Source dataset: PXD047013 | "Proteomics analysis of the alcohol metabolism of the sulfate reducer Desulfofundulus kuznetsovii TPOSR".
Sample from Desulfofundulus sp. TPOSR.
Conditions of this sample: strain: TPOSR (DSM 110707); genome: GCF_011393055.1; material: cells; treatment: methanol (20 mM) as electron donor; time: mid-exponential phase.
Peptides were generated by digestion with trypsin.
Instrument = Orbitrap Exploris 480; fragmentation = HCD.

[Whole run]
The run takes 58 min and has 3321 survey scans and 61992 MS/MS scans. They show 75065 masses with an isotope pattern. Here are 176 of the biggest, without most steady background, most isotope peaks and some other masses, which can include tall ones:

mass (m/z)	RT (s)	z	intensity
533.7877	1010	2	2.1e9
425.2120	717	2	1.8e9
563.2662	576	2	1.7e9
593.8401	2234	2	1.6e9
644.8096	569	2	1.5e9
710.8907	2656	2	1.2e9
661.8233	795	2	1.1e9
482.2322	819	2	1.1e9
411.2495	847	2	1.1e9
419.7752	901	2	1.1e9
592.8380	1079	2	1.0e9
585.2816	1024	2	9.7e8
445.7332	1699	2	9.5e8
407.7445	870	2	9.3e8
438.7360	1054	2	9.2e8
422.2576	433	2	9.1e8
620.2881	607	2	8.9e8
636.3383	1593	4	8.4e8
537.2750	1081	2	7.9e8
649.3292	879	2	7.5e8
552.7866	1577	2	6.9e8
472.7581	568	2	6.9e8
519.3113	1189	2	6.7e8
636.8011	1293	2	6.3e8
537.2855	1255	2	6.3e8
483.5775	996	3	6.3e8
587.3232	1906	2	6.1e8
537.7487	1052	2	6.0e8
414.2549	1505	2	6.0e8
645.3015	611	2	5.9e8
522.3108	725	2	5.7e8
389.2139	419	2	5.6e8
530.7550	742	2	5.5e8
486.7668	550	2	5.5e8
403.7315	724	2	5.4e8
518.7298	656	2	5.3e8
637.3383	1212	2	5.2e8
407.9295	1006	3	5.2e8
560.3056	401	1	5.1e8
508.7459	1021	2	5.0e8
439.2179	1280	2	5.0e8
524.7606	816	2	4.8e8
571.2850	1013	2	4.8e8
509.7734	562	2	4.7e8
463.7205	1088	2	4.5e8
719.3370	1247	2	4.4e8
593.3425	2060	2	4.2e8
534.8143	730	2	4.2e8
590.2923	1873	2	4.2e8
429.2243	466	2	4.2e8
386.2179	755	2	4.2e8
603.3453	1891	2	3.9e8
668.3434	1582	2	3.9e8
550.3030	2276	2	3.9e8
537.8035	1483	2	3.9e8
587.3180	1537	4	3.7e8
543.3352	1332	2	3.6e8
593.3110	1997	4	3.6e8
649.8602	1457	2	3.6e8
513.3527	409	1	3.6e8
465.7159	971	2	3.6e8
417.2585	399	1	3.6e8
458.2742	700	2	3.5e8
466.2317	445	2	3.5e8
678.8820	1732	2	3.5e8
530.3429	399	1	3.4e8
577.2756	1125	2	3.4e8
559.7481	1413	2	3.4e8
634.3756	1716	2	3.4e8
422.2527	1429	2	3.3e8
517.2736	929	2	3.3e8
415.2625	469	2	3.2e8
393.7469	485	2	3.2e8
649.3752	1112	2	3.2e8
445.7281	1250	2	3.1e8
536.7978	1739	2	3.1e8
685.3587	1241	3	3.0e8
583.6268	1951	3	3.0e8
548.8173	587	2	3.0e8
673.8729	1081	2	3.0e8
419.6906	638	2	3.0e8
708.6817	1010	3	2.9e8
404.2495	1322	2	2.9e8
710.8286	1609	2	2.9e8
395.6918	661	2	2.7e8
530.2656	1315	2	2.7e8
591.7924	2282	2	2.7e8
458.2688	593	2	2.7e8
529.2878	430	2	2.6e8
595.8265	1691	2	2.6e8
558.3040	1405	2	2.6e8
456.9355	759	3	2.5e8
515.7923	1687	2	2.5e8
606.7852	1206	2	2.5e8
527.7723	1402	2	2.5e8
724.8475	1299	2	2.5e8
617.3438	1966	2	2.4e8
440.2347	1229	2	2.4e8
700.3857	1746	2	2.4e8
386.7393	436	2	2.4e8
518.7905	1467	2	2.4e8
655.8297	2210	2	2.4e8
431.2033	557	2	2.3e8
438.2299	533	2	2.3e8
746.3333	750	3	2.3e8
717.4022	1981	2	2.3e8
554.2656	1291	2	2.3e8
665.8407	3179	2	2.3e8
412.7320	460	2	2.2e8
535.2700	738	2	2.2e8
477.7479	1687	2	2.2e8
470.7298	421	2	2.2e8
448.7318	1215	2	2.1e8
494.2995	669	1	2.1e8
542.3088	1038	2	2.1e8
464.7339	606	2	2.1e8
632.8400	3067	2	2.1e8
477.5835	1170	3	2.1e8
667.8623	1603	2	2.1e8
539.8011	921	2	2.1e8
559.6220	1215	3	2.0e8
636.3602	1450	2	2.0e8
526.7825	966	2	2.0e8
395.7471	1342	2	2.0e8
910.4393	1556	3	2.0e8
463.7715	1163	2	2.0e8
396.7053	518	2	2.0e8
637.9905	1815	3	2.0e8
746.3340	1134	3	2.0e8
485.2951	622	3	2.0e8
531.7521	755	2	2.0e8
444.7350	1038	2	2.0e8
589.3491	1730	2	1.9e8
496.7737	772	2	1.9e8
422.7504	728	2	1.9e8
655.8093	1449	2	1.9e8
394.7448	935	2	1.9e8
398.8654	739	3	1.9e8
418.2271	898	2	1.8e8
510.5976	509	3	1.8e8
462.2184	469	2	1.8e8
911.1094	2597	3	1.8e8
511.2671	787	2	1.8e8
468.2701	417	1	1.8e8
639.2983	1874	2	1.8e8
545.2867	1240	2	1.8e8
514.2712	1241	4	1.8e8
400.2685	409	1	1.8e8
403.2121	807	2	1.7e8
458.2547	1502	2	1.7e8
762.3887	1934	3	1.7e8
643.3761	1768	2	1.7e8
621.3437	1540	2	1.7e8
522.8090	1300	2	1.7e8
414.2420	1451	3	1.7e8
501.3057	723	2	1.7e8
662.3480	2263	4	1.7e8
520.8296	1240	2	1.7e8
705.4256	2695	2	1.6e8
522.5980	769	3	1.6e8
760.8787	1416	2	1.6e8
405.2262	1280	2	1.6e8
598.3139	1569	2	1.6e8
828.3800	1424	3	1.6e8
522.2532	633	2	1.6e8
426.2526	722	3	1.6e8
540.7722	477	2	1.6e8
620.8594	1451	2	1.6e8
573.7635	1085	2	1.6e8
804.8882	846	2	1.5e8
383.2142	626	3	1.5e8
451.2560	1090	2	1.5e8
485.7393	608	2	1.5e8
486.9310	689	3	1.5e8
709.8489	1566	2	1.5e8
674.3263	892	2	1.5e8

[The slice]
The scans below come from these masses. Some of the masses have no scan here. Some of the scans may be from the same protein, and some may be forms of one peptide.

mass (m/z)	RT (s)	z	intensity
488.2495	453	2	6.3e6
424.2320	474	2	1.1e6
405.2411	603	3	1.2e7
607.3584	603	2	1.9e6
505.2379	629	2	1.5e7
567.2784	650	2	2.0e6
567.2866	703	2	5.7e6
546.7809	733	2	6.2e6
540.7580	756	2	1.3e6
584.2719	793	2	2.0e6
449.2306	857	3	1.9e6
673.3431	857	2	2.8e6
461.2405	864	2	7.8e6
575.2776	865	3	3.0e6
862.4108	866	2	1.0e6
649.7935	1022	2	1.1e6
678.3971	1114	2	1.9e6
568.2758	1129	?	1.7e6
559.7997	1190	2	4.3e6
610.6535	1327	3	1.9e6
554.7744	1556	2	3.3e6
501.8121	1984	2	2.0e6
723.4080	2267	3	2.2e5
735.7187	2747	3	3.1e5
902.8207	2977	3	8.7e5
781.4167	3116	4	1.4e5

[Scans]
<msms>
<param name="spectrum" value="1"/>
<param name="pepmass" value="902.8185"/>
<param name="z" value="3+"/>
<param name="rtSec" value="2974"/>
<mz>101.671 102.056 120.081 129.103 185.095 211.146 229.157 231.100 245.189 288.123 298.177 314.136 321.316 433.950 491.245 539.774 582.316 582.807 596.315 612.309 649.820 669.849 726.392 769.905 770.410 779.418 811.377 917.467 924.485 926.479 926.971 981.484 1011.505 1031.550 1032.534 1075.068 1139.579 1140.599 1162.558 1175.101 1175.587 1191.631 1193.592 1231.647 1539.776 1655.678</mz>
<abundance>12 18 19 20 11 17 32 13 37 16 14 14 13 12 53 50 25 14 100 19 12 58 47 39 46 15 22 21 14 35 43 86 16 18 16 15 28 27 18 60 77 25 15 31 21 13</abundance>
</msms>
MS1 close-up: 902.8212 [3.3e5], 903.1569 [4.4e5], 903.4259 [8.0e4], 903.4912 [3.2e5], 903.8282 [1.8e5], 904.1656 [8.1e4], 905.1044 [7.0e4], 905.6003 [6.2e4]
Proposed peptides:
* RSEHGVISDPIFLSPESPISEALLL 0.99
From: Inosine-5'-monophosphate dehydrogenase (guaB, A0A1M6CIL3, Desulfofundulus thermosubterraneus)
Fragment matches:
596.315 → b11++
981.484 → b9+
1175.101 → b22++
669.849 → b12++
491.245 → b9++
539.774 → b10++
726.392 → b13++
770.410 → b14++ 13C
769.905 → b14++
245.189 → y2+
926.479 → b17++
1231.647 → b23++
1139.579 → b21++
1191.631 → b11+
917.467 → b17-H2O++
120.081 → imm. F
1031.550 → b19++
102.056 → imm. E
211.146 → PI internal
288.123 → SEA internal
779.418 → b7+
1075.068 → b20++
314.136 → SPE internal
298.177 → LSP internal
185.095 → SP internal

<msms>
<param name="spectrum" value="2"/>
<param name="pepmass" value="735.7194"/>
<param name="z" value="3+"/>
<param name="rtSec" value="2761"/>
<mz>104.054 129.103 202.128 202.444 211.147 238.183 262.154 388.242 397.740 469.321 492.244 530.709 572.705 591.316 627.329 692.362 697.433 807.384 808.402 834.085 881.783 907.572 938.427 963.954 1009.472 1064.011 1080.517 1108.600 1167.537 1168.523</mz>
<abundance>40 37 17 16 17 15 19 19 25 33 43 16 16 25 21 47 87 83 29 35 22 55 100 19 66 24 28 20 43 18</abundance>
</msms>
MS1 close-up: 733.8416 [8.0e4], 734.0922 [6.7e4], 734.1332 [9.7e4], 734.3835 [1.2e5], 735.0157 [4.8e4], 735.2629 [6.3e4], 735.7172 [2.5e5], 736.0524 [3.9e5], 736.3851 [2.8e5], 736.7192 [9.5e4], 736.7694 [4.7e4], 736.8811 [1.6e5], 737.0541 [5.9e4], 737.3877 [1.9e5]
Proposed peptides:
* DIKLNIPLMSAAMDTVTESR 0.99
From: Inosine-5'-monophosphate dehydrogenase (guaB, A0A1M6CIL3, Desulfofundulus thermosubterraneus)
Fragment matches:
938.427 → y8+
697.433 → b6+
807.384 → y7+
1009.472 → y9+
907.572 → b8+
692.362 → y6+
492.244 → y4+
1167.537 → y11+
104.054 → imm. M
469.321 → IKLN internal
1080.517 → y10+
591.316 → y5+
397.740 → b7++
1108.600 → b10-NH3+
262.154 → y2+
211.147 → IP internal

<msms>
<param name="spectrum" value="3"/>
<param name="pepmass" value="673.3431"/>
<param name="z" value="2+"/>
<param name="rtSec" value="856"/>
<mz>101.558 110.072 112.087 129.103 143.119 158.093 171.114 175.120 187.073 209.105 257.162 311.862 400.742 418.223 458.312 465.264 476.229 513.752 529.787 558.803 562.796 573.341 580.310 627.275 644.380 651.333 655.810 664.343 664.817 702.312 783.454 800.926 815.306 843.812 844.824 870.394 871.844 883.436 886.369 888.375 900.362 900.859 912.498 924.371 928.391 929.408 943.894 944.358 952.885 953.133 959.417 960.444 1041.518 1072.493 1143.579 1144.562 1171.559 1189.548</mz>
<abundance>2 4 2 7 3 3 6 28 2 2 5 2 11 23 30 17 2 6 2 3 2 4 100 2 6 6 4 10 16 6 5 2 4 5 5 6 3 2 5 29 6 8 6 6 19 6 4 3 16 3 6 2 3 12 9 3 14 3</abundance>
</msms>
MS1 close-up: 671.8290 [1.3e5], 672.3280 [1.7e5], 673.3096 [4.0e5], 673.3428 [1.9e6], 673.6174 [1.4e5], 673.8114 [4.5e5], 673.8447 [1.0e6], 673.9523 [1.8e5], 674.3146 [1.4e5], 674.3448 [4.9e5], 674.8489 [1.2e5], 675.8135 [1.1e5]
Proposed peptides:
* ADTEERADALVR 0.99
From: Inosine-5'-monophosphate dehydrogenase (guaB, A0A1M6CIL3, Desulfofundulus thermosubterraneus)
Fragment matches:
580.310 → y10++
458.312 → y4+
888.375 → b8+
175.120 → y1+
465.264 → y8++
1171.559 → b11+
1072.493 → b10+
400.742 → y7++
664.343 → parent-H2O++
1143.579 → a11+
959.417 → b9+
644.380 → y6+
912.498 → y8-NH3+
702.312 → b6+
257.162 → y2-NH3+
783.454 → y7-NH3+
573.341 → y5+
158.093 → y1-NH3+
112.087 → imm. R-NH3
187.073 → b2+
529.787 → y9++

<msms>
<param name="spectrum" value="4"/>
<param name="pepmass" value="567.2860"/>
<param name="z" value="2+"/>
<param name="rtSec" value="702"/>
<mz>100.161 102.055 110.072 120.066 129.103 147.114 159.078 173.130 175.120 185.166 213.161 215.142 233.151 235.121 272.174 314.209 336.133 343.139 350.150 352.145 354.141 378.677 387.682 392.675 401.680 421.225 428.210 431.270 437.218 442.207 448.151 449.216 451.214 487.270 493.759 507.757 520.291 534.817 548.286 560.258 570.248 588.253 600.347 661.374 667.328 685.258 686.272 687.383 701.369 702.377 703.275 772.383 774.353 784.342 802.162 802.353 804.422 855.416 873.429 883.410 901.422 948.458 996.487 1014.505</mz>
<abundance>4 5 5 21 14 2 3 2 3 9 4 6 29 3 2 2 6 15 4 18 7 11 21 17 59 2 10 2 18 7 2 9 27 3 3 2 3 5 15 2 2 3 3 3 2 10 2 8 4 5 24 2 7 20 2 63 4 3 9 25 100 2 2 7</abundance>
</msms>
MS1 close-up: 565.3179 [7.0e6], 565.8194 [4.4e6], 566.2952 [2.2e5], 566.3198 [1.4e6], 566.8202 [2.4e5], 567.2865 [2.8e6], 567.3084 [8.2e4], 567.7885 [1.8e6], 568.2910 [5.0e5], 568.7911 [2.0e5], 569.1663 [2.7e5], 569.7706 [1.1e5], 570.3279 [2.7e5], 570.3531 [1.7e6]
Proposed peptides:
* ESHPHDVVIT 0.99
From: Inosine-5'-monophosphate dehydrogenase (guaB, A0A1M6CIL3, Desulfofundulus thermosubterraneus)
Fragment matches:
901.422 → b8+
802.353 → b7+
401.680 → b7++
233.151 → y2+
451.214 → b8++
883.410 → b8-H2O+
120.066 → y1+
784.342 → b7-H2O+
352.145 → b6++
392.675 → b7-H2O++
343.139 → b6-H2O++
548.286 → PHDVV internal
873.429 → a8+
185.166 → VI-CO internal
449.216 → PHDV internal
1014.505 → b9+
774.353 → a7+
354.141 → b3+
442.207 → b8-H2O++
215.142 → y2-H2O+
336.133 → b3-H2O+
110.072 → imm. H
102.055 → a1+
213.161 → VI internal
350.150 → PHD internal
661.374 → PHDVVI internal
493.759 → y9-H2O++
235.121 → HP internal
588.253 → b5+
507.757 → b9++
570.248 → b5-H2O+
996.487 → b9-H2O+
314.209 → y3-H2O+
560.258 → a5+

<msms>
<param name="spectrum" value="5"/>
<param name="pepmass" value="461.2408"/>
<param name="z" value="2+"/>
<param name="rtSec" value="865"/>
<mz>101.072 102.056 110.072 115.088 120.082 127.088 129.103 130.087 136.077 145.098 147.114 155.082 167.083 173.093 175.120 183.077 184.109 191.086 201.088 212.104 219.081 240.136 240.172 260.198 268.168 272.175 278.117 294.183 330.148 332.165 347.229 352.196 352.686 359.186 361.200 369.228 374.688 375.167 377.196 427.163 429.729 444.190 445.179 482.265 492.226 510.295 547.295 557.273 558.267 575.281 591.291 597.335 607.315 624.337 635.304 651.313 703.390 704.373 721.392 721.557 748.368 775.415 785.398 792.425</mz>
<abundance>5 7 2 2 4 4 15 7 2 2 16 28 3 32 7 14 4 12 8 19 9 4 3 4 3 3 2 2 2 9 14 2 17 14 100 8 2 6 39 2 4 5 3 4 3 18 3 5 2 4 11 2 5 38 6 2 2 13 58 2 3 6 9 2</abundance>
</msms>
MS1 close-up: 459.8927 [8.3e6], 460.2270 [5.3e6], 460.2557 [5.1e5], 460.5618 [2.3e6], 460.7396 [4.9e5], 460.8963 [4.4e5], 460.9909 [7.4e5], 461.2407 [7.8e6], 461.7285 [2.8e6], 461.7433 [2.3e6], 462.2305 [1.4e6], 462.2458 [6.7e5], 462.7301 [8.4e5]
Proposed peptides:
* EAPNYSLK 0.99
From: Inosine-5'-monophosphate dehydrogenase (guaB, A0A1M6CIL3, Desulfofundulus thermosubterraneus)
Fragment matches:
361.200 → y6++
721.392 → y6+
624.337 → y5+
173.093 → a2+
212.104 → PN internal
510.295 → y4+
352.686 → y6-NH3++
147.114 → y1+
129.103 → y1-H2O+
183.077 → b2-H2O+
347.229 → y3+
201.088 → b2+
102.056 → a1+
130.087 → y1-NH3+
375.167 → PNY internal
607.315 → y5-NH3+
260.198 → y2+
184.109 → PN-CO internal
278.117 → NY internal
792.425 → y7+
136.077 → imm. Y
352.196 → y6-H2O++

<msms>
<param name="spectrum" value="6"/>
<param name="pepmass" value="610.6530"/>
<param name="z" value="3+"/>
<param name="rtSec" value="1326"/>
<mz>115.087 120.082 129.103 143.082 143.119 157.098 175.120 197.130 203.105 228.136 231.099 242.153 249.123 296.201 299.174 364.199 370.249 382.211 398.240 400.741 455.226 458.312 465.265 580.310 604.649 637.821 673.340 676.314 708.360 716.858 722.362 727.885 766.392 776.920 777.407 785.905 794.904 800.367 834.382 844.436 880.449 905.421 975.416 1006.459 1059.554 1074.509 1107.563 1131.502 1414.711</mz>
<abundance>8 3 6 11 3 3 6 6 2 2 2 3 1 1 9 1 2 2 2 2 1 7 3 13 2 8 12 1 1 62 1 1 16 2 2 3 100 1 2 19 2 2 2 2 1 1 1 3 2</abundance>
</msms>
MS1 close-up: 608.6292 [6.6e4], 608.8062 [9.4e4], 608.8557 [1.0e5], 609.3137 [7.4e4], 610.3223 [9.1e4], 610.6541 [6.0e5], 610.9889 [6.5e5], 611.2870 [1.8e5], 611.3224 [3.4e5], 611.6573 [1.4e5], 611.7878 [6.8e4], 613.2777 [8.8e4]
Relative to scan 3, this peptide measures about 484.27 Da heavier. Shared peaks include scan 3's y1+, y4+, y7++, y8++ and y10++.
Proposed peptides:
* AAVGVSADTEERADALVR 0.99
From: Inosine-5'-monophosphate dehydrogenase (guaB, A0A1M6CIL3, Desulfofundulus thermosubterraneus)
Fragment matches:
794.904 → y15++
716.858 → y13++
844.436 → y16++
766.392 → y14++
580.310 → y10++
673.340 → y12++
143.082 → b2+
299.174 → b4+
637.821 → y11++
115.087 → a2+
458.312 → y4+
129.103 → VG-CO internal
175.120 → y1+
785.905 → y15-H2O++
465.265 → y8++
242.153 → b3+
157.098 → VG internal
228.136 → AVG internal
398.240 → b5+
400.741 → y7++
604.649 → parent-H2O+++
370.249 → y3-NH3+
203.105 → TE-CO internal
231.099 → TE internal
1414.711 → y13-H2O+

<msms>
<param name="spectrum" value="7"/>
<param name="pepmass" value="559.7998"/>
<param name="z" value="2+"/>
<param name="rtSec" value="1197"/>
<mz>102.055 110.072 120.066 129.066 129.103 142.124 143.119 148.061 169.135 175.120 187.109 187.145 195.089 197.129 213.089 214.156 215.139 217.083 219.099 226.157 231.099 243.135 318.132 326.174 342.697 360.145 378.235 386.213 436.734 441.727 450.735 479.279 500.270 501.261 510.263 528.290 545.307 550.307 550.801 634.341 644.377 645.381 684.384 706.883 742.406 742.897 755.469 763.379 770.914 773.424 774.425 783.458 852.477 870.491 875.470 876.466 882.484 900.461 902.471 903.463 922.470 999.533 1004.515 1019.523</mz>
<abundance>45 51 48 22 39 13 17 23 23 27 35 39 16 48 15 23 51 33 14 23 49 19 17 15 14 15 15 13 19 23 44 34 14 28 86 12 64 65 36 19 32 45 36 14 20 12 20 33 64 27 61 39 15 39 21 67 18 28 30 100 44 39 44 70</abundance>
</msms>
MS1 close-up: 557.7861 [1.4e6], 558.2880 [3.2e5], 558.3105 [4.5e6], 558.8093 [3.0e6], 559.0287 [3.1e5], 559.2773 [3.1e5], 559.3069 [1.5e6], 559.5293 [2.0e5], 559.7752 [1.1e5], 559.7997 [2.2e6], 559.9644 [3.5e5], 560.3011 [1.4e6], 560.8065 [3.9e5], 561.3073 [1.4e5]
Proposed peptides:
* VPYRGPLSET 0.99
From: Inosine-5'-monophosphate dehydrogenase (guaB, A0A1M6CIL3, Desulfofundulus thermosubterraneus)
Fragment matches:
510.263 → y9++
1019.523 → y9+
231.099 → y2-H2O+
197.129 → b2+
120.066 → y1+
102.055 → y1-H2O+
922.470 → y8+
783.458 → b7+
870.491 → b8+
999.533 → b9+
684.384 → PYRGPL internal
550.801 → parent-H2O++
501.261 → y9-H2O++
169.135 → a2+
318.132 → y3-H2O+
852.477 → b8-H2O+
500.270 → b9++

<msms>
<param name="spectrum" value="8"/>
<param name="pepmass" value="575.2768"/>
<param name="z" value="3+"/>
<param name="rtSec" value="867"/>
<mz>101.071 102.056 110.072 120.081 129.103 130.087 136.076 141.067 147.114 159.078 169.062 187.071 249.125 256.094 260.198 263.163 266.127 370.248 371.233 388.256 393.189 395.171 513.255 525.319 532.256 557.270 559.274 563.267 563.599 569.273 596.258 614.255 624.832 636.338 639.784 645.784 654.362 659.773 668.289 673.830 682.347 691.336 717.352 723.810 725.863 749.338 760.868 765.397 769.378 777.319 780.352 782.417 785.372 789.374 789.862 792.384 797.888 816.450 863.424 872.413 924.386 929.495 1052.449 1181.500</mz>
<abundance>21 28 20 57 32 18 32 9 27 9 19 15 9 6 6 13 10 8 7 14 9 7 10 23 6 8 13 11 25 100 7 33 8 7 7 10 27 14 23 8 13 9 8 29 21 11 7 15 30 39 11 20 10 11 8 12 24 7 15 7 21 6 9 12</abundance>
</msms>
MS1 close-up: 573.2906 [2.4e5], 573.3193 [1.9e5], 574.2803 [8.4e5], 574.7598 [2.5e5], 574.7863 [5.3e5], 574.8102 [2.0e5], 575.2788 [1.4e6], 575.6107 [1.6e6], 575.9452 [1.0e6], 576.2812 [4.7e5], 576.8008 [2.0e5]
Proposed peptides:
* EGSSDRYFQEHQLK 0.99
From: Inosine-5'-monophosphate dehydrogenase (guaB, A0A1M6CIL3, Desulfofundulus thermosubterraneus)
Fragment matches:
569.273 → parent-H2O+++
120.081 → imm. F
777.319 → b7-H2O+
614.255 → b6-H2O+
129.103 → y1-H2O+
136.076 → imm. Y
769.378 → y12++
723.810 → b12-H2O++
102.056 → a1+
654.362 → y5+
147.114 → y1+
797.888 → y13++
525.319 → y4+
924.386 → b8-H2O+
725.863 → y11++
101.071 → imm. Q
782.417 → y6+
110.072 → imm. H
169.062 → b2-H2O+
130.087 → y1-NH3+
765.397 → y6-NH3+
187.071 → b2+
659.773 → b11-H2O++
388.256 → y3+
263.163 → y4++
682.347 → y10++
1181.500 → b10-H2O+
789.374 → y13-NH3++
780.352 → b13-H2O++
513.255 → y12+++
266.127 → HQ internal
159.078 → a2+
1052.449 → b9-H2O+
717.352 → y11-NH3++
673.830 → y10-NH3++
624.832 → y9++
370.248 → y3-H2O+
371.233 → y3-NH3+
760.868 → y12-NH3++
395.171 → QEH internal
929.495 → y7+
260.198 → y2+
256.094 → b3-H2O+

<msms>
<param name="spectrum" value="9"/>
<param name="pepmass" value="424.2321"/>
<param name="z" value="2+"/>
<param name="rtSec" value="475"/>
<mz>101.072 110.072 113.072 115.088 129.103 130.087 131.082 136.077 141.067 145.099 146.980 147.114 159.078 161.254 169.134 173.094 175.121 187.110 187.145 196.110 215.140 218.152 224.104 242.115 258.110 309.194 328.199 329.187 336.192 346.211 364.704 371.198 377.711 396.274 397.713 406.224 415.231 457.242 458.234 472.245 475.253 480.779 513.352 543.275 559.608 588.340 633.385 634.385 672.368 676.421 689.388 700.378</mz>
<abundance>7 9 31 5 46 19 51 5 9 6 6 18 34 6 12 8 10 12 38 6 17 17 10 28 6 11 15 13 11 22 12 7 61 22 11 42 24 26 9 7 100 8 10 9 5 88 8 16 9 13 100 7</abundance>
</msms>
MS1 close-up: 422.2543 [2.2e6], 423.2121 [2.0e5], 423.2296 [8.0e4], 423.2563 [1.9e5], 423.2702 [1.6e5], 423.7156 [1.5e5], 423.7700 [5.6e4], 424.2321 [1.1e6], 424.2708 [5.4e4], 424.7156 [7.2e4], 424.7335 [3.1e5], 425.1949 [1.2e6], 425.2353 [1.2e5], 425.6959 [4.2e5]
Proposed peptides:
* GTTLEQAK 0.99
From: Inosine-5'-monophosphate dehydrogenase (guaB, A0A1M6CIL3, Desulfofundulus thermosubterraneus)
Fragment matches:
689.388 → y6+
475.253 → y4+
588.340 → y5+
131.082 → a2+
129.103 → y1-H2O+
187.145 → TL-CO internal
159.078 → b2+
242.115 → b3-H2O+
457.242 → y4-H2O+
415.231 → parent-H2O++
346.211 → y3+
130.087 → y1-NH3+
147.114 → y1+
218.152 → y2+
215.140 → TL internal
328.199 → y3-H2O+
329.187 → y3-NH3+
336.192 → y6-H2O++
458.234 → y4-NH3+
141.067 → b2-H2O+
672.368 → y6-NH3+
371.198 → LEQ internal
472.245 → TLEQ internal
101.072 → imm. Q
258.110 → EQ internal

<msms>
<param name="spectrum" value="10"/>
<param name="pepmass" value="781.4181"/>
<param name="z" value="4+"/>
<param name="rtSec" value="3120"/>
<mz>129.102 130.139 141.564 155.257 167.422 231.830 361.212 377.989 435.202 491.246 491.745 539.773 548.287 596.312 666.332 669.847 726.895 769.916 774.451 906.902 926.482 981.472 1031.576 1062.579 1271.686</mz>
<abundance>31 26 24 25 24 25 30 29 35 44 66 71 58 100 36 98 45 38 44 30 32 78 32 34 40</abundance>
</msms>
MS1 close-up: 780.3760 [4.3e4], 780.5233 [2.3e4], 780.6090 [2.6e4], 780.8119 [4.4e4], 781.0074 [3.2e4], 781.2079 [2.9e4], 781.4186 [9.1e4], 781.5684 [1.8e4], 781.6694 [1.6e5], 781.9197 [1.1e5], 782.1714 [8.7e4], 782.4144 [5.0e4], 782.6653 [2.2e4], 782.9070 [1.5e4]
Relative to scan 1, this peptide measures about 416.21 Da heavier. The peaks in common include that scan's b9+, b9++, b10++, b11++, b12++, b14++ and b17++.
Proposed peptides:
* RSEHGVISDPIFLSPESPISEALLLMER 0.90
From: Inosine-5'-monophosphate dehydrogenase (guaB, A0A1M6CIL3, Desulfofundulus thermosubterraneus)
Fragment matches:
596.312 → b11++
669.847 → b12++
981.472 → b9+
539.773 → b10++
548.287 → y4+
491.246 → b9++
774.451 → y6+
1271.686 → y11+
769.916 → b14++
666.332 → b6+
435.202 → y3+
1062.579 → y19-H2O++
926.482 → b17++

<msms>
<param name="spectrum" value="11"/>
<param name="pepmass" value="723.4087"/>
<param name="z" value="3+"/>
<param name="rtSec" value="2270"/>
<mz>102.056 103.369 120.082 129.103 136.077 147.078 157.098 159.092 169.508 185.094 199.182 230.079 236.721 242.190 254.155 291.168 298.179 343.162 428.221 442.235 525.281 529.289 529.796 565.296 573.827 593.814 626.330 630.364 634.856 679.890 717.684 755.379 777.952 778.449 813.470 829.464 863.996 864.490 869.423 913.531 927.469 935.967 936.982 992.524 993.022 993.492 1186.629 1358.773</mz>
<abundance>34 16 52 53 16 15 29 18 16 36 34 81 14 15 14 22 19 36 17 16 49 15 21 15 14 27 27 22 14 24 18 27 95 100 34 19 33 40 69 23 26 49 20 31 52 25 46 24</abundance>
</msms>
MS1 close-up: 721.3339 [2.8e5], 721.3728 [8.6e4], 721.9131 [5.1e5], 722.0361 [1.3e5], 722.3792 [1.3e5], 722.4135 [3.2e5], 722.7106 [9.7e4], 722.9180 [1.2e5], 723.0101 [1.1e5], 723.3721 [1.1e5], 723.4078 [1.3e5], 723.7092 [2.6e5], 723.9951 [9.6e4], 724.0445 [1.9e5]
Proposed peptides:
* DNLVTAPVGTTLEQAKEILR 0.90
From: Inosine-5'-monophosphate dehydrogenase (guaB, A0A1M6CIL3, Desulfofundulus thermosubterraneus)
Fragment matches:
778.449 → y14++ 13C
777.952 → y14++
230.079 → b2+
343.162 → b3+
102.056 → imm. E
813.470 → y15++
863.996 → y16++
679.890 → y12++
1358.773 → y12+
913.531 → y17++
442.235 → b4+

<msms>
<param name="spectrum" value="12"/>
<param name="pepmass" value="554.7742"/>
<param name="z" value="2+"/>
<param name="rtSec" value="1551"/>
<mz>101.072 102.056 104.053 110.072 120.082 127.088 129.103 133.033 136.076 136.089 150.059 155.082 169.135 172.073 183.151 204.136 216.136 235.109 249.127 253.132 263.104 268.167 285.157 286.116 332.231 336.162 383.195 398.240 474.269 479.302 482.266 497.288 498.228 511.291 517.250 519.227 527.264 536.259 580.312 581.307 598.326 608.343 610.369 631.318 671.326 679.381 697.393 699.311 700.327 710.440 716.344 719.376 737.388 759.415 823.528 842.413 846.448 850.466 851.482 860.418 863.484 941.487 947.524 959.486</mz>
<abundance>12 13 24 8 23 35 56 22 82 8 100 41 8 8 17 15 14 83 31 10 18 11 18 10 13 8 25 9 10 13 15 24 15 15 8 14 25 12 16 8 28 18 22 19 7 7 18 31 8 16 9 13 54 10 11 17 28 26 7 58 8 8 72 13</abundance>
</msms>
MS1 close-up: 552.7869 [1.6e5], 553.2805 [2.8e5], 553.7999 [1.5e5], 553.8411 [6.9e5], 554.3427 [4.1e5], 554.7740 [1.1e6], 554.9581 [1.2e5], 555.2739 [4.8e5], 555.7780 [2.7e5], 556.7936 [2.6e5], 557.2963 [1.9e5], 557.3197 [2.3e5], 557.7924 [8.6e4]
Proposed peptides:
* DFSKPVGEVM 0.99
From: Inosine-5'-monophosphate dehydrogenase (guaB, A0A1M6CIL3, Desulfofundulus thermosubterraneus)
Fragment matches:
150.059 → y1+
235.109 → a2+
860.418 → b8+
249.127 → y2+
846.448 → y8+
383.195 → PVGE internal
104.053 → imm. M
120.082 → imm. F
631.318 → y6+
263.104 → b2+
842.413 → b8-H2O+
482.266 → PVGEV internal
959.486 → b9+
102.056 → imm. E
759.415 → y7+
941.487 → b9-H2O+

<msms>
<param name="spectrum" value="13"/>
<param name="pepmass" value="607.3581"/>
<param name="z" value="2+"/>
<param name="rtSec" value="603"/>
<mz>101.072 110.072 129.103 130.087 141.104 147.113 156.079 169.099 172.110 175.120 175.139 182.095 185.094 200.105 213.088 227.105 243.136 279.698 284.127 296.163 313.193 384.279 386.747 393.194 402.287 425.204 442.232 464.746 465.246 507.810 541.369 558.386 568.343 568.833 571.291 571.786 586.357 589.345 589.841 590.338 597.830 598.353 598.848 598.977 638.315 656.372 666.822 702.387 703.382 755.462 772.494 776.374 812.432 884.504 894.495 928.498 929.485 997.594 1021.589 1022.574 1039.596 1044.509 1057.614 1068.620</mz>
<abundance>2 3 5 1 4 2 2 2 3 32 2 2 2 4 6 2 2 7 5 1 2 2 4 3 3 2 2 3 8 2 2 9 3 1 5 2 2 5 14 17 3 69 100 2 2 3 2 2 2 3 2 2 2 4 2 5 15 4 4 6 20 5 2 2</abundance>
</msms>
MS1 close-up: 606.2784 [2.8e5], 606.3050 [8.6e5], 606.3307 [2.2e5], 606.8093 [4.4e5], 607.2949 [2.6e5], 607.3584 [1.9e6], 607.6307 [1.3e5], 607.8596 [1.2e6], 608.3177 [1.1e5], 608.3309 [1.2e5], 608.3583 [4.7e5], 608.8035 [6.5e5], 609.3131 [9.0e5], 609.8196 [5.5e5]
Proposed peptides:
* QALEVDRVKR 0.95
From: Inosine-5'-monophosphate dehydrogenase (guaB, A0A1M6CIL3, Desulfofundulus thermosubterraneus)
Fragment matches:
598.848 → parent-NH3++
598.353 → parent-H2O++
175.120 → y1+
1039.596 → b9+
558.386 → y4+
1022.574 → b9-NH3+
997.594 → y8-NH3+
884.504 → y7-NH3+
386.747 → y6++
1021.589 → b9-H2O+
200.105 → b2+
402.287 → y3+
172.110 → a2+
755.462 → y6-NH3+
507.810 → y8++
425.204 → b4-NH3+
638.315 → b6-H2O+
442.232 → b4+
313.193 → b3+
1068.620 → y9-NH3+
101.072 → a1+
243.136 → LE internal
772.494 → y6+
182.095 → b2-H2O+
812.432 → b7+
296.163 → b3-NH3+

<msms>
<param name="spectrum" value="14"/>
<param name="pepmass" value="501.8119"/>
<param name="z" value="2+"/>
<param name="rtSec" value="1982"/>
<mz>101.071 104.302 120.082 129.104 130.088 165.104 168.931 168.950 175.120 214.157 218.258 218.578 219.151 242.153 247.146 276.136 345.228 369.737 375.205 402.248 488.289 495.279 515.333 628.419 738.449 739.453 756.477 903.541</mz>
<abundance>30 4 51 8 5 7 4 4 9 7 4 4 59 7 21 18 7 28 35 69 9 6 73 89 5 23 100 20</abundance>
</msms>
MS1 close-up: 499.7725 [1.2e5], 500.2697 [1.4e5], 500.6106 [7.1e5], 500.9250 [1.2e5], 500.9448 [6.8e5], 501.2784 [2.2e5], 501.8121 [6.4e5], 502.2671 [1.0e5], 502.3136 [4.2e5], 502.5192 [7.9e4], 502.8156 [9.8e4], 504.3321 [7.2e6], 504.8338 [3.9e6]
Proposed peptides:
* VFQLIGGLR 0.99
From: Inosine-5'-monophosphate dehydrogenase (guaB, A0A1M6CIL3, Desulfofundulus thermosubterraneus)
Fragment matches:
756.477 → y7+
628.419 → y6+
515.333 → y5+
402.248 → y4+
219.151 → a2+
120.082 → imm. F
375.205 → b3+
101.071 → imm. Q
739.453 → y7-NH3+
247.146 → b2+
903.541 → y8+
276.136 → FQ internal
488.289 → b4+
175.120 → y1+
214.157 → QL-CO internal
345.228 → y3+
242.153 → QL internal

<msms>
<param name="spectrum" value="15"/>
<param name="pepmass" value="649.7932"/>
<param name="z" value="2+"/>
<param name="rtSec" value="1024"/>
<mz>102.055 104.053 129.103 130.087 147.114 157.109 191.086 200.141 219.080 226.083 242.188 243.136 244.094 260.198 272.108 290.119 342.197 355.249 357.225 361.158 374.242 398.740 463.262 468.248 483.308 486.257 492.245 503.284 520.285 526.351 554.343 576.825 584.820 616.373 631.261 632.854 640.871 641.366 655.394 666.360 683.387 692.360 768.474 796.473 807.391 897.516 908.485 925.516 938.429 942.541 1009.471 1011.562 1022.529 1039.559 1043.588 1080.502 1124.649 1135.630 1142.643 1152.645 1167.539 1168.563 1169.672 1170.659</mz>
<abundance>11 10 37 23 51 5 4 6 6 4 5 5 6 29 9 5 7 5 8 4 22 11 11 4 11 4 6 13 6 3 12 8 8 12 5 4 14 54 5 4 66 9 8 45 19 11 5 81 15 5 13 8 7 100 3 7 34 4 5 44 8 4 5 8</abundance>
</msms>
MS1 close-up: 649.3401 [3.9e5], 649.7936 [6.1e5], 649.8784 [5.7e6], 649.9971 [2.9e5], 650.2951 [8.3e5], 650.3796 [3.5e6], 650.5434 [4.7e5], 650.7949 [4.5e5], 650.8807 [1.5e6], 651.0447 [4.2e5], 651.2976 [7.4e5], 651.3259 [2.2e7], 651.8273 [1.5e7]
Compared with scan 2, this peptide measures about 906.56 Da lighter. Recurring here: that scan's y4+, y6+, y7+, y8+, y9+, y10+ and y11+.
Proposed peptides:
* MSAAMDTVTESR 0.90
From: Inosine-5'-monophosphate dehydrogenase (guaB, A0A1M6CIL3, Desulfofundulus thermosubterraneus)
Fragment matches:
807.391 → y7+
938.429 → y8+
1009.471 → y9+
102.055 → imm. E
104.053 → imm. M
272.108 → b3-H2O+
692.360 → y6+
1167.539 → y11+
1080.502 → y10+
492.245 → y4+
219.080 → b2+
290.119 → b3+
157.109 → y1-H2O+
361.158 → b4+
191.086 → a2+

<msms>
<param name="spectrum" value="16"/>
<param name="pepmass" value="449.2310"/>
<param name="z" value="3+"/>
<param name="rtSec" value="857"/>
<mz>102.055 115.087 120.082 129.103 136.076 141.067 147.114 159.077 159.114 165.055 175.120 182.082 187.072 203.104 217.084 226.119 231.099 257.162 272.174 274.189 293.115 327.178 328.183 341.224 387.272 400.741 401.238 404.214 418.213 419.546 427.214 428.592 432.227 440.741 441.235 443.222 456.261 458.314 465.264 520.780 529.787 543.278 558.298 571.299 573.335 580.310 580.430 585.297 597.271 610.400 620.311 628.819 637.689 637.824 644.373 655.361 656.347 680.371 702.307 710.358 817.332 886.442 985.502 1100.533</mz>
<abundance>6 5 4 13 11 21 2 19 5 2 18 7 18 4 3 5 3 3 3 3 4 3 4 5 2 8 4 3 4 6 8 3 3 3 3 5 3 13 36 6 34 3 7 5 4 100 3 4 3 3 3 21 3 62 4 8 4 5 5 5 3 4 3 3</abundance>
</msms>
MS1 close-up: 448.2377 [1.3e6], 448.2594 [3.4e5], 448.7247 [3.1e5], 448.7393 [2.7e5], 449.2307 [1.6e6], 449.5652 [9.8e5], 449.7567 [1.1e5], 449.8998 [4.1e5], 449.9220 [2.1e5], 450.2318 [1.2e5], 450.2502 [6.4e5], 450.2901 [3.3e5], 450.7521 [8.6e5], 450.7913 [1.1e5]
Same neutral mass as scan 3, at another charge and at about the same time. Recurring here: that scan's y1+, y4+, y5+, y6+, y7++, y8++, y9++ and y10++.
Proposed peptides:
* ADTEERADALVR 0.99
From: Inosine-5'-monophosphate dehydrogenase (guaB, A0A1M6CIL3, Desulfofundulus thermosubterraneus)
Fragment matches:
580.310 → y10++
637.824 → y11++
465.264 → y8++
529.787 → y9++
628.819 → y11-H2O++
159.077 → a2+
175.120 → y1+
187.072 → b2+
458.314 → y4+
400.741 → y7++
102.055 → imm. E
520.780 → y9-H2O++
443.222 → parent-H2O+++
702.307 → b6+
571.299 → y10-H2O++
644.373 → y6+
573.335 → y5+
203.104 → TE-CO internal
217.084 → DT internal
257.162 → y2-NH3+
274.189 → y2+
456.261 → y8-H2O++
231.099 → TE internal
387.272 → y3+

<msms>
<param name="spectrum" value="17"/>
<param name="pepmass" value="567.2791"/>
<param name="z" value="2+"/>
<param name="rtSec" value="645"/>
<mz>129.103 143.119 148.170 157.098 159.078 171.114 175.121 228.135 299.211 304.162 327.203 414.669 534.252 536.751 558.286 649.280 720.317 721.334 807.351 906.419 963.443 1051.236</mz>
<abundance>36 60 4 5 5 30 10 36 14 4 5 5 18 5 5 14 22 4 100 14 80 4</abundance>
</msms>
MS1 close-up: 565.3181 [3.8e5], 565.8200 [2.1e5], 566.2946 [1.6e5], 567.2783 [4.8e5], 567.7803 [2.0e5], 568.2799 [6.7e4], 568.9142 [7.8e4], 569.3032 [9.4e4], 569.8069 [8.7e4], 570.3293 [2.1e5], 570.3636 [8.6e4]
Proposed peptides:
* AVGVSADTEER 0.99
From: Inosine-5'-monophosphate dehydrogenase (guaB, A0A1M6CIL3, Desulfofundulus thermosubterraneus)
Fragment matches:
807.351 → y7+
963.443 → y9+
143.119 → a2+
228.135 → b3+
129.103 → VG-CO internal
171.114 → b2+
720.317 → y6+
534.252 → y4+
649.280 → y5+
906.419 → y8+
299.211 → a4+
175.121 → y1+
327.203 → b4+
157.098 → VG internal
159.078 → SA internal
304.162 → y2+

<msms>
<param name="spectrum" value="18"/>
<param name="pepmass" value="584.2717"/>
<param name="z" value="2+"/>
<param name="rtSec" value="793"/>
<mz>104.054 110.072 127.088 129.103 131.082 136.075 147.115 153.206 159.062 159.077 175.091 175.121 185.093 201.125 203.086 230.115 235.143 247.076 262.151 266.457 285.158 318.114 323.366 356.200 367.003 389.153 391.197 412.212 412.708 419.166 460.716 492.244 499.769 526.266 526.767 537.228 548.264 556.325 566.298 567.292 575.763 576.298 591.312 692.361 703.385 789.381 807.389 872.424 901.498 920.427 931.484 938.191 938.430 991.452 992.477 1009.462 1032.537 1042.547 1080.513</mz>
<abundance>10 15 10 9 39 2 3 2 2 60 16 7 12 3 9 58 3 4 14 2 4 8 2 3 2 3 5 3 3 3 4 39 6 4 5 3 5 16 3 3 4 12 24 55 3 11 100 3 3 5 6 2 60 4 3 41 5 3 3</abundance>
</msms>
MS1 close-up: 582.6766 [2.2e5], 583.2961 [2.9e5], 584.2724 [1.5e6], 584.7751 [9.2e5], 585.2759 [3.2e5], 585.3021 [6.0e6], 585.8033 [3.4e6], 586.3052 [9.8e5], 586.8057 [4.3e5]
Compared with scan 15, the neutral mass is about 131.04 Da lighter. Recurring here: scan 15's y4+, y6+, y7+, y8+, y9+ and y10+. Shifted by that mass: that scan's b3+ to 159.077 (b2+ here), b4+ to 230.115 (b3+ here).
Proposed peptides:
* SAAMDTVTESR 0.99
From: Inosine-5'-monophosphate dehydrogenase (guaB, A0A1M6CIL3, Desulfofundulus thermosubterraneus)
Fragment matches:
807.389 → y7+
159.077 → b2+
938.430 → y8+
230.115 → b3+
692.361 → y6+
1009.462 → y9+
131.082 → a2+
492.244 → y4+
591.312 → y5+
175.091 → AM-CO internal
262.151 → y2+
789.381 → y7-H2O+
104.054 → imm. M
203.086 → AM internal
318.114 → AMD internal
175.121 → y1+
391.197 → y3+
920.427 → y8-H2O+
460.716 → y8-H2O++
247.076 → MD internal
575.763 → parent-NH3++
991.452 → y9-H2O+
1080.513 → y10+
389.153 → AAMD internal
201.125 → TV internal

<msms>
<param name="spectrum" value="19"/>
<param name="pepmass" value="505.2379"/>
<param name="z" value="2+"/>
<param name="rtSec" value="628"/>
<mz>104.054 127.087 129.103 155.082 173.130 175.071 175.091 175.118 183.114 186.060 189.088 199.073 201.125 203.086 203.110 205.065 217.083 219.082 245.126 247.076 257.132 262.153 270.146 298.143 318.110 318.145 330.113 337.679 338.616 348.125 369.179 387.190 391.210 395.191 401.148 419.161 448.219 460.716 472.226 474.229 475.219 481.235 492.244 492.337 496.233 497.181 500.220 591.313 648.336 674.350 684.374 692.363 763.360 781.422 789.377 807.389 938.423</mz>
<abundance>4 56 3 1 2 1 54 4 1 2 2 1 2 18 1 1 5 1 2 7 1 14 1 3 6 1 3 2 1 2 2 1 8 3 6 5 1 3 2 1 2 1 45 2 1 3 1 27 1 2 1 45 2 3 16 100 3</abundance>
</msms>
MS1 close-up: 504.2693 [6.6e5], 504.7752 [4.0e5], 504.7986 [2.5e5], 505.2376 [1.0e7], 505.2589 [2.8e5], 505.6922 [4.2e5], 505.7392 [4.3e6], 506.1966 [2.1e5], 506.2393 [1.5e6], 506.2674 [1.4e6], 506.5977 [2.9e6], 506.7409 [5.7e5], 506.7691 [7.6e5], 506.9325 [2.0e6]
Against scan 18, the neutral mass is about 158.07 Da lighter. Shared peaks include that scan's y1+, y2+, y4+, y5+, y6+, y7+ and y8+.
Proposed peptides:
* AMDTVTESR 0.99
From: Inosine-5'-monophosphate dehydrogenase (guaB, A0A1M6CIL3, Desulfofundulus thermosubterraneus)
Fragment matches:
807.389 → y7+
175.091 → a2+
692.363 → y6+
492.244 → y4+
591.313 → y5+
203.086 → b2+
789.377 → y7-H2O+
262.153 → y2+
247.076 → MD internal
318.110 → b3+
401.148 → b4-H2O+
419.161 → b4+
217.083 → DT internal
104.054 → imm. M
175.118 → y1+
938.423 → y8+
395.191 → y7-H2O++
330.113 → MDT-H2O internal
460.716 → y8-H2O++
674.350 → y6-H2O+
348.125 → MDT internal
475.219 → y4-NH3+
337.679 → y6-H2O++
173.130 → TV-CO internal
189.088 → DT-CO internal
245.126 → y2-NH3+
201.125 → TV internal
500.220 → b5-H2O+
183.114 → TV-H2O internal
199.073 → DT-H2O internal
474.229 → y4-H2O+
496.233 → parent-H2O++
219.082 → MD-CO internal

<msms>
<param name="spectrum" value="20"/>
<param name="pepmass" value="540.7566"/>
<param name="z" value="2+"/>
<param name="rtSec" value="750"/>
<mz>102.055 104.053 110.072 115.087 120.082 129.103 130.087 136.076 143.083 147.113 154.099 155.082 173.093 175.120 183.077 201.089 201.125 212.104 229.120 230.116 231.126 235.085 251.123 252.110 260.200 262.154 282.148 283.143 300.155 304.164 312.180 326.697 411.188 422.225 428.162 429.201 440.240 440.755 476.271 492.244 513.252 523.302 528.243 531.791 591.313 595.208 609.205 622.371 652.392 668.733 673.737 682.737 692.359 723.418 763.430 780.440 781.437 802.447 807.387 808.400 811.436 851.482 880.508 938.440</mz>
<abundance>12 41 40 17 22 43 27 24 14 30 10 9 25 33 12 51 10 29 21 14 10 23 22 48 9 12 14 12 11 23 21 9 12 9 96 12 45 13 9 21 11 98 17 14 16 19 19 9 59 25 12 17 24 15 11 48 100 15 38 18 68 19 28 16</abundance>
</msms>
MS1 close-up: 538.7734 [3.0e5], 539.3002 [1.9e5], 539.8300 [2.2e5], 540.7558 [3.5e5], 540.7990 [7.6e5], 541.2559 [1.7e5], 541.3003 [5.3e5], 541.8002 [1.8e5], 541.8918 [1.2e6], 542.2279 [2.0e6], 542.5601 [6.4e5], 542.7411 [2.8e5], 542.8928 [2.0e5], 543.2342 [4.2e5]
Against scan 19, this peptide measures about 71.04 Da heavier. Shared peaks include scan 19's y1+, y2+, y4+, y5+, y6+, y7+ and y8+.
Proposed peptides:
* AAMDTVTESR 0.90
From: Inosine-5'-monophosphate dehydrogenase (guaB, A0A1M6CIL3, Desulfofundulus thermosubterraneus)
Fragment matches:
104.053 → imm. M
807.387 → y7+
175.120 → y1+
692.359 → y6+
492.244 → y4+
115.087 → a2+
938.440 → y8+
591.313 → y5+
143.083 → b2+
262.154 → y2+
102.055 → imm. E

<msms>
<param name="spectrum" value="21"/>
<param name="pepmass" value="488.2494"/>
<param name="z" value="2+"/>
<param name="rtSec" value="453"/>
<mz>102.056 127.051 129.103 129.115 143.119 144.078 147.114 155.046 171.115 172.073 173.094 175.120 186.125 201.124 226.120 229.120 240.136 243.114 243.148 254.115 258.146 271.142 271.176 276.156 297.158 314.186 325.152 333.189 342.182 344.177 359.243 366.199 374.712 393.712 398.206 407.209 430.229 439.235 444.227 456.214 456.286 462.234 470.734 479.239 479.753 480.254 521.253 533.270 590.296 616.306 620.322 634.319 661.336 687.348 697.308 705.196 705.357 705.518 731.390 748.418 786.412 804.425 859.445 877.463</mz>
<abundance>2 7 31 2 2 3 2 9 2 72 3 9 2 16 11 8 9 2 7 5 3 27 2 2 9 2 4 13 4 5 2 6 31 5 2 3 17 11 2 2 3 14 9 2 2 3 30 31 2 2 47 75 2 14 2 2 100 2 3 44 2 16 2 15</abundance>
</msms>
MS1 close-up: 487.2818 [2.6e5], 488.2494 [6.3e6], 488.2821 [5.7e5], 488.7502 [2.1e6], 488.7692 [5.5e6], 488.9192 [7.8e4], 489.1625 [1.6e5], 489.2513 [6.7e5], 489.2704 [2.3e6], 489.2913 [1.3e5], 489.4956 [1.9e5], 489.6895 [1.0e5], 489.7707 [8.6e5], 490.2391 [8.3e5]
Proposed peptides:
* GNVATAEGTR 0.99
From: Inosine-5'-monophosphate dehydrogenase (guaB, A0A1M6CIL3, Desulfofundulus thermosubterraneus)
Fragment matches:
705.357 → y7+
634.319 → y6+
172.073 → b2+
533.270 → y5+
271.142 → b3+
804.425 → y8+
462.234 → y4+
687.348 → y7-H2O+
333.189 → y3+
175.120 → y1+
155.046 → b2-NH3+
243.148 → a3+
393.712 → y8-H2O++
254.115 → b3-NH3+
344.177 → y7-H2O++
325.152 → b4-NH3+
342.182 → b4+
144.078 → a2+
173.094 → AT internal
102.056 → imm. E
479.239 → parent-H2O++
314.186 → a4+
616.306 → y6-H2O+
171.115 → VA internal
129.115 → imm. R
444.227 → y4-H2O+
143.119 → VA-CO internal
786.412 → y8-H2O+

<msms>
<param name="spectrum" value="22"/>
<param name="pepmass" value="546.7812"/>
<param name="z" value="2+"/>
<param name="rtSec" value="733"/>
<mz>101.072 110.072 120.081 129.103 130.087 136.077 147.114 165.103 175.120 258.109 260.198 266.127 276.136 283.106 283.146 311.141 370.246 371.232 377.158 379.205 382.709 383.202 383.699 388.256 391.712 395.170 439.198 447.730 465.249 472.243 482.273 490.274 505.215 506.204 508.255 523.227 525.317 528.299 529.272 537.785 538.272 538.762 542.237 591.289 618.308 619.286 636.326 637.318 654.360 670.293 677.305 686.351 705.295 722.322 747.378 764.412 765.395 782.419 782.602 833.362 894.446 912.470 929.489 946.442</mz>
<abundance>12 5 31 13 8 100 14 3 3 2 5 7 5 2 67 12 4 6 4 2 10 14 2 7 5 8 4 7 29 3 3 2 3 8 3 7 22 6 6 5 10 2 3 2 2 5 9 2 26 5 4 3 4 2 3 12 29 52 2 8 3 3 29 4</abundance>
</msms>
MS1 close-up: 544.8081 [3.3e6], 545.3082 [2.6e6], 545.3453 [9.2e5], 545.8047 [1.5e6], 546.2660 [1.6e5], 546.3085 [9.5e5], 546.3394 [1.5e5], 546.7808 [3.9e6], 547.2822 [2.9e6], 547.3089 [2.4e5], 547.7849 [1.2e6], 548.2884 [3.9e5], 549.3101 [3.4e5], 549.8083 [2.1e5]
Relative to scan 8, this peptide measures about 631.26 Da lighter. Shared peaks include scan 8's y1+, y2+, y3+, y4+, y5+, y6+ and y7+.
Proposed peptides:
* YFQEHQLK 0.99
From: Inosine-5'-monophosphate dehydrogenase (guaB, A0A1M6CIL3, Desulfofundulus thermosubterraneus)
Fragment matches:
136.077 → imm. Y
283.146 → a2+
782.419 → y6+
120.081 → imm. F
465.249 → y7++
765.395 → y6-NH3+
929.489 → y7+
654.360 → y5+
525.317 → y4+
383.202 → y6-NH3++
147.114 → y1+
129.103 → y1-H2O+
311.141 → b2+
764.412 → y6-H2O+
101.072 → imm. Q
382.709 → y6-H2O++
538.272 → parent-NH3++
395.170 → QEH internal
130.087 → y1-NH3+
833.362 → b6+
523.227 → QEHQ internal
266.127 → HQ internal
388.256 → y3+
371.232 → y3-NH3+
276.136 → FQ internal
260.198 → y2+
110.072 → imm. H
391.712 → y6++
370.246 → y3-H2O+
377.158 → QEH-H2O internal
705.295 → b5+
439.198 → b3+
946.442 → b7+
677.305 → a5+
508.255 → EHQL internal
912.470 → y7-NH3+
542.237 → FQEH internal
258.109 → QE internal

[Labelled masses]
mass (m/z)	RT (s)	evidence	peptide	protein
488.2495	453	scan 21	GNVATAEGTR	guaB
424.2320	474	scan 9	GTTLEQAK	guaB
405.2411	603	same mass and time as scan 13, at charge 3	QALEVDRVKR	guaB
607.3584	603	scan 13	QALEVDRVKR	guaB
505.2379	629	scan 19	AMDTVTESR	guaB
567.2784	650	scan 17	AVGVSADTEER	guaB
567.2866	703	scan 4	ESHPHDVVIT	guaB
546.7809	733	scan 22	YFQEHQLK	guaB
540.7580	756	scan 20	AAMDTVTESR	guaB
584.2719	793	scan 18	SAAMDTVTESR	guaB
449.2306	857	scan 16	ADTEERADALVR	guaB
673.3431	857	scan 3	ADTEERADALVR	guaB
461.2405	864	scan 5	EAPNYSLK	guaB
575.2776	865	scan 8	EGSSDRYFQEHQLK	guaB
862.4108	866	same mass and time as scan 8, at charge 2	EGSSDRYFQEHQLK	guaB
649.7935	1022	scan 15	MSAAMDTVTESR	guaB
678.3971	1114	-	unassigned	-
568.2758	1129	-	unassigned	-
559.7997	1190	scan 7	VPYRGPLSET	guaB
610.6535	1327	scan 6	AAVGVSADTEERADALVR	guaB
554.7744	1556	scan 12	DFSKPVGEVM	guaB
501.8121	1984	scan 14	VFQLIGGLR	guaB
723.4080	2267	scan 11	DNLVTAPVGTTLEQAKEILR	guaB
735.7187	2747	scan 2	DIKLNIPLMSAAMDTVTESR	guaB
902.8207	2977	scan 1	RSEHGVISDPIFLSPESPISEALLL	guaB
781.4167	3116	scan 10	RSEHGVISDPIFLSPESPISEALLLMER	guaB

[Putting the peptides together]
- Scans 1, 2, 3, 4, 5, 6, 7, 8, 9, 10, 11, 12, 13, 14, 15, 16, 17, 18, 19, 20, 21 and 22: 21 peptides of Inosine-5'-monophosphate dehydrogenase (guaB, A0A1M6CIL3, Desulfofundulus thermosubterraneus). These scans cover residues 40-59, 82-118, 146-155, 158-177, 223-240, 277-286, 397-410, 420-438, 468-477 and 479-486 of its 486 residues.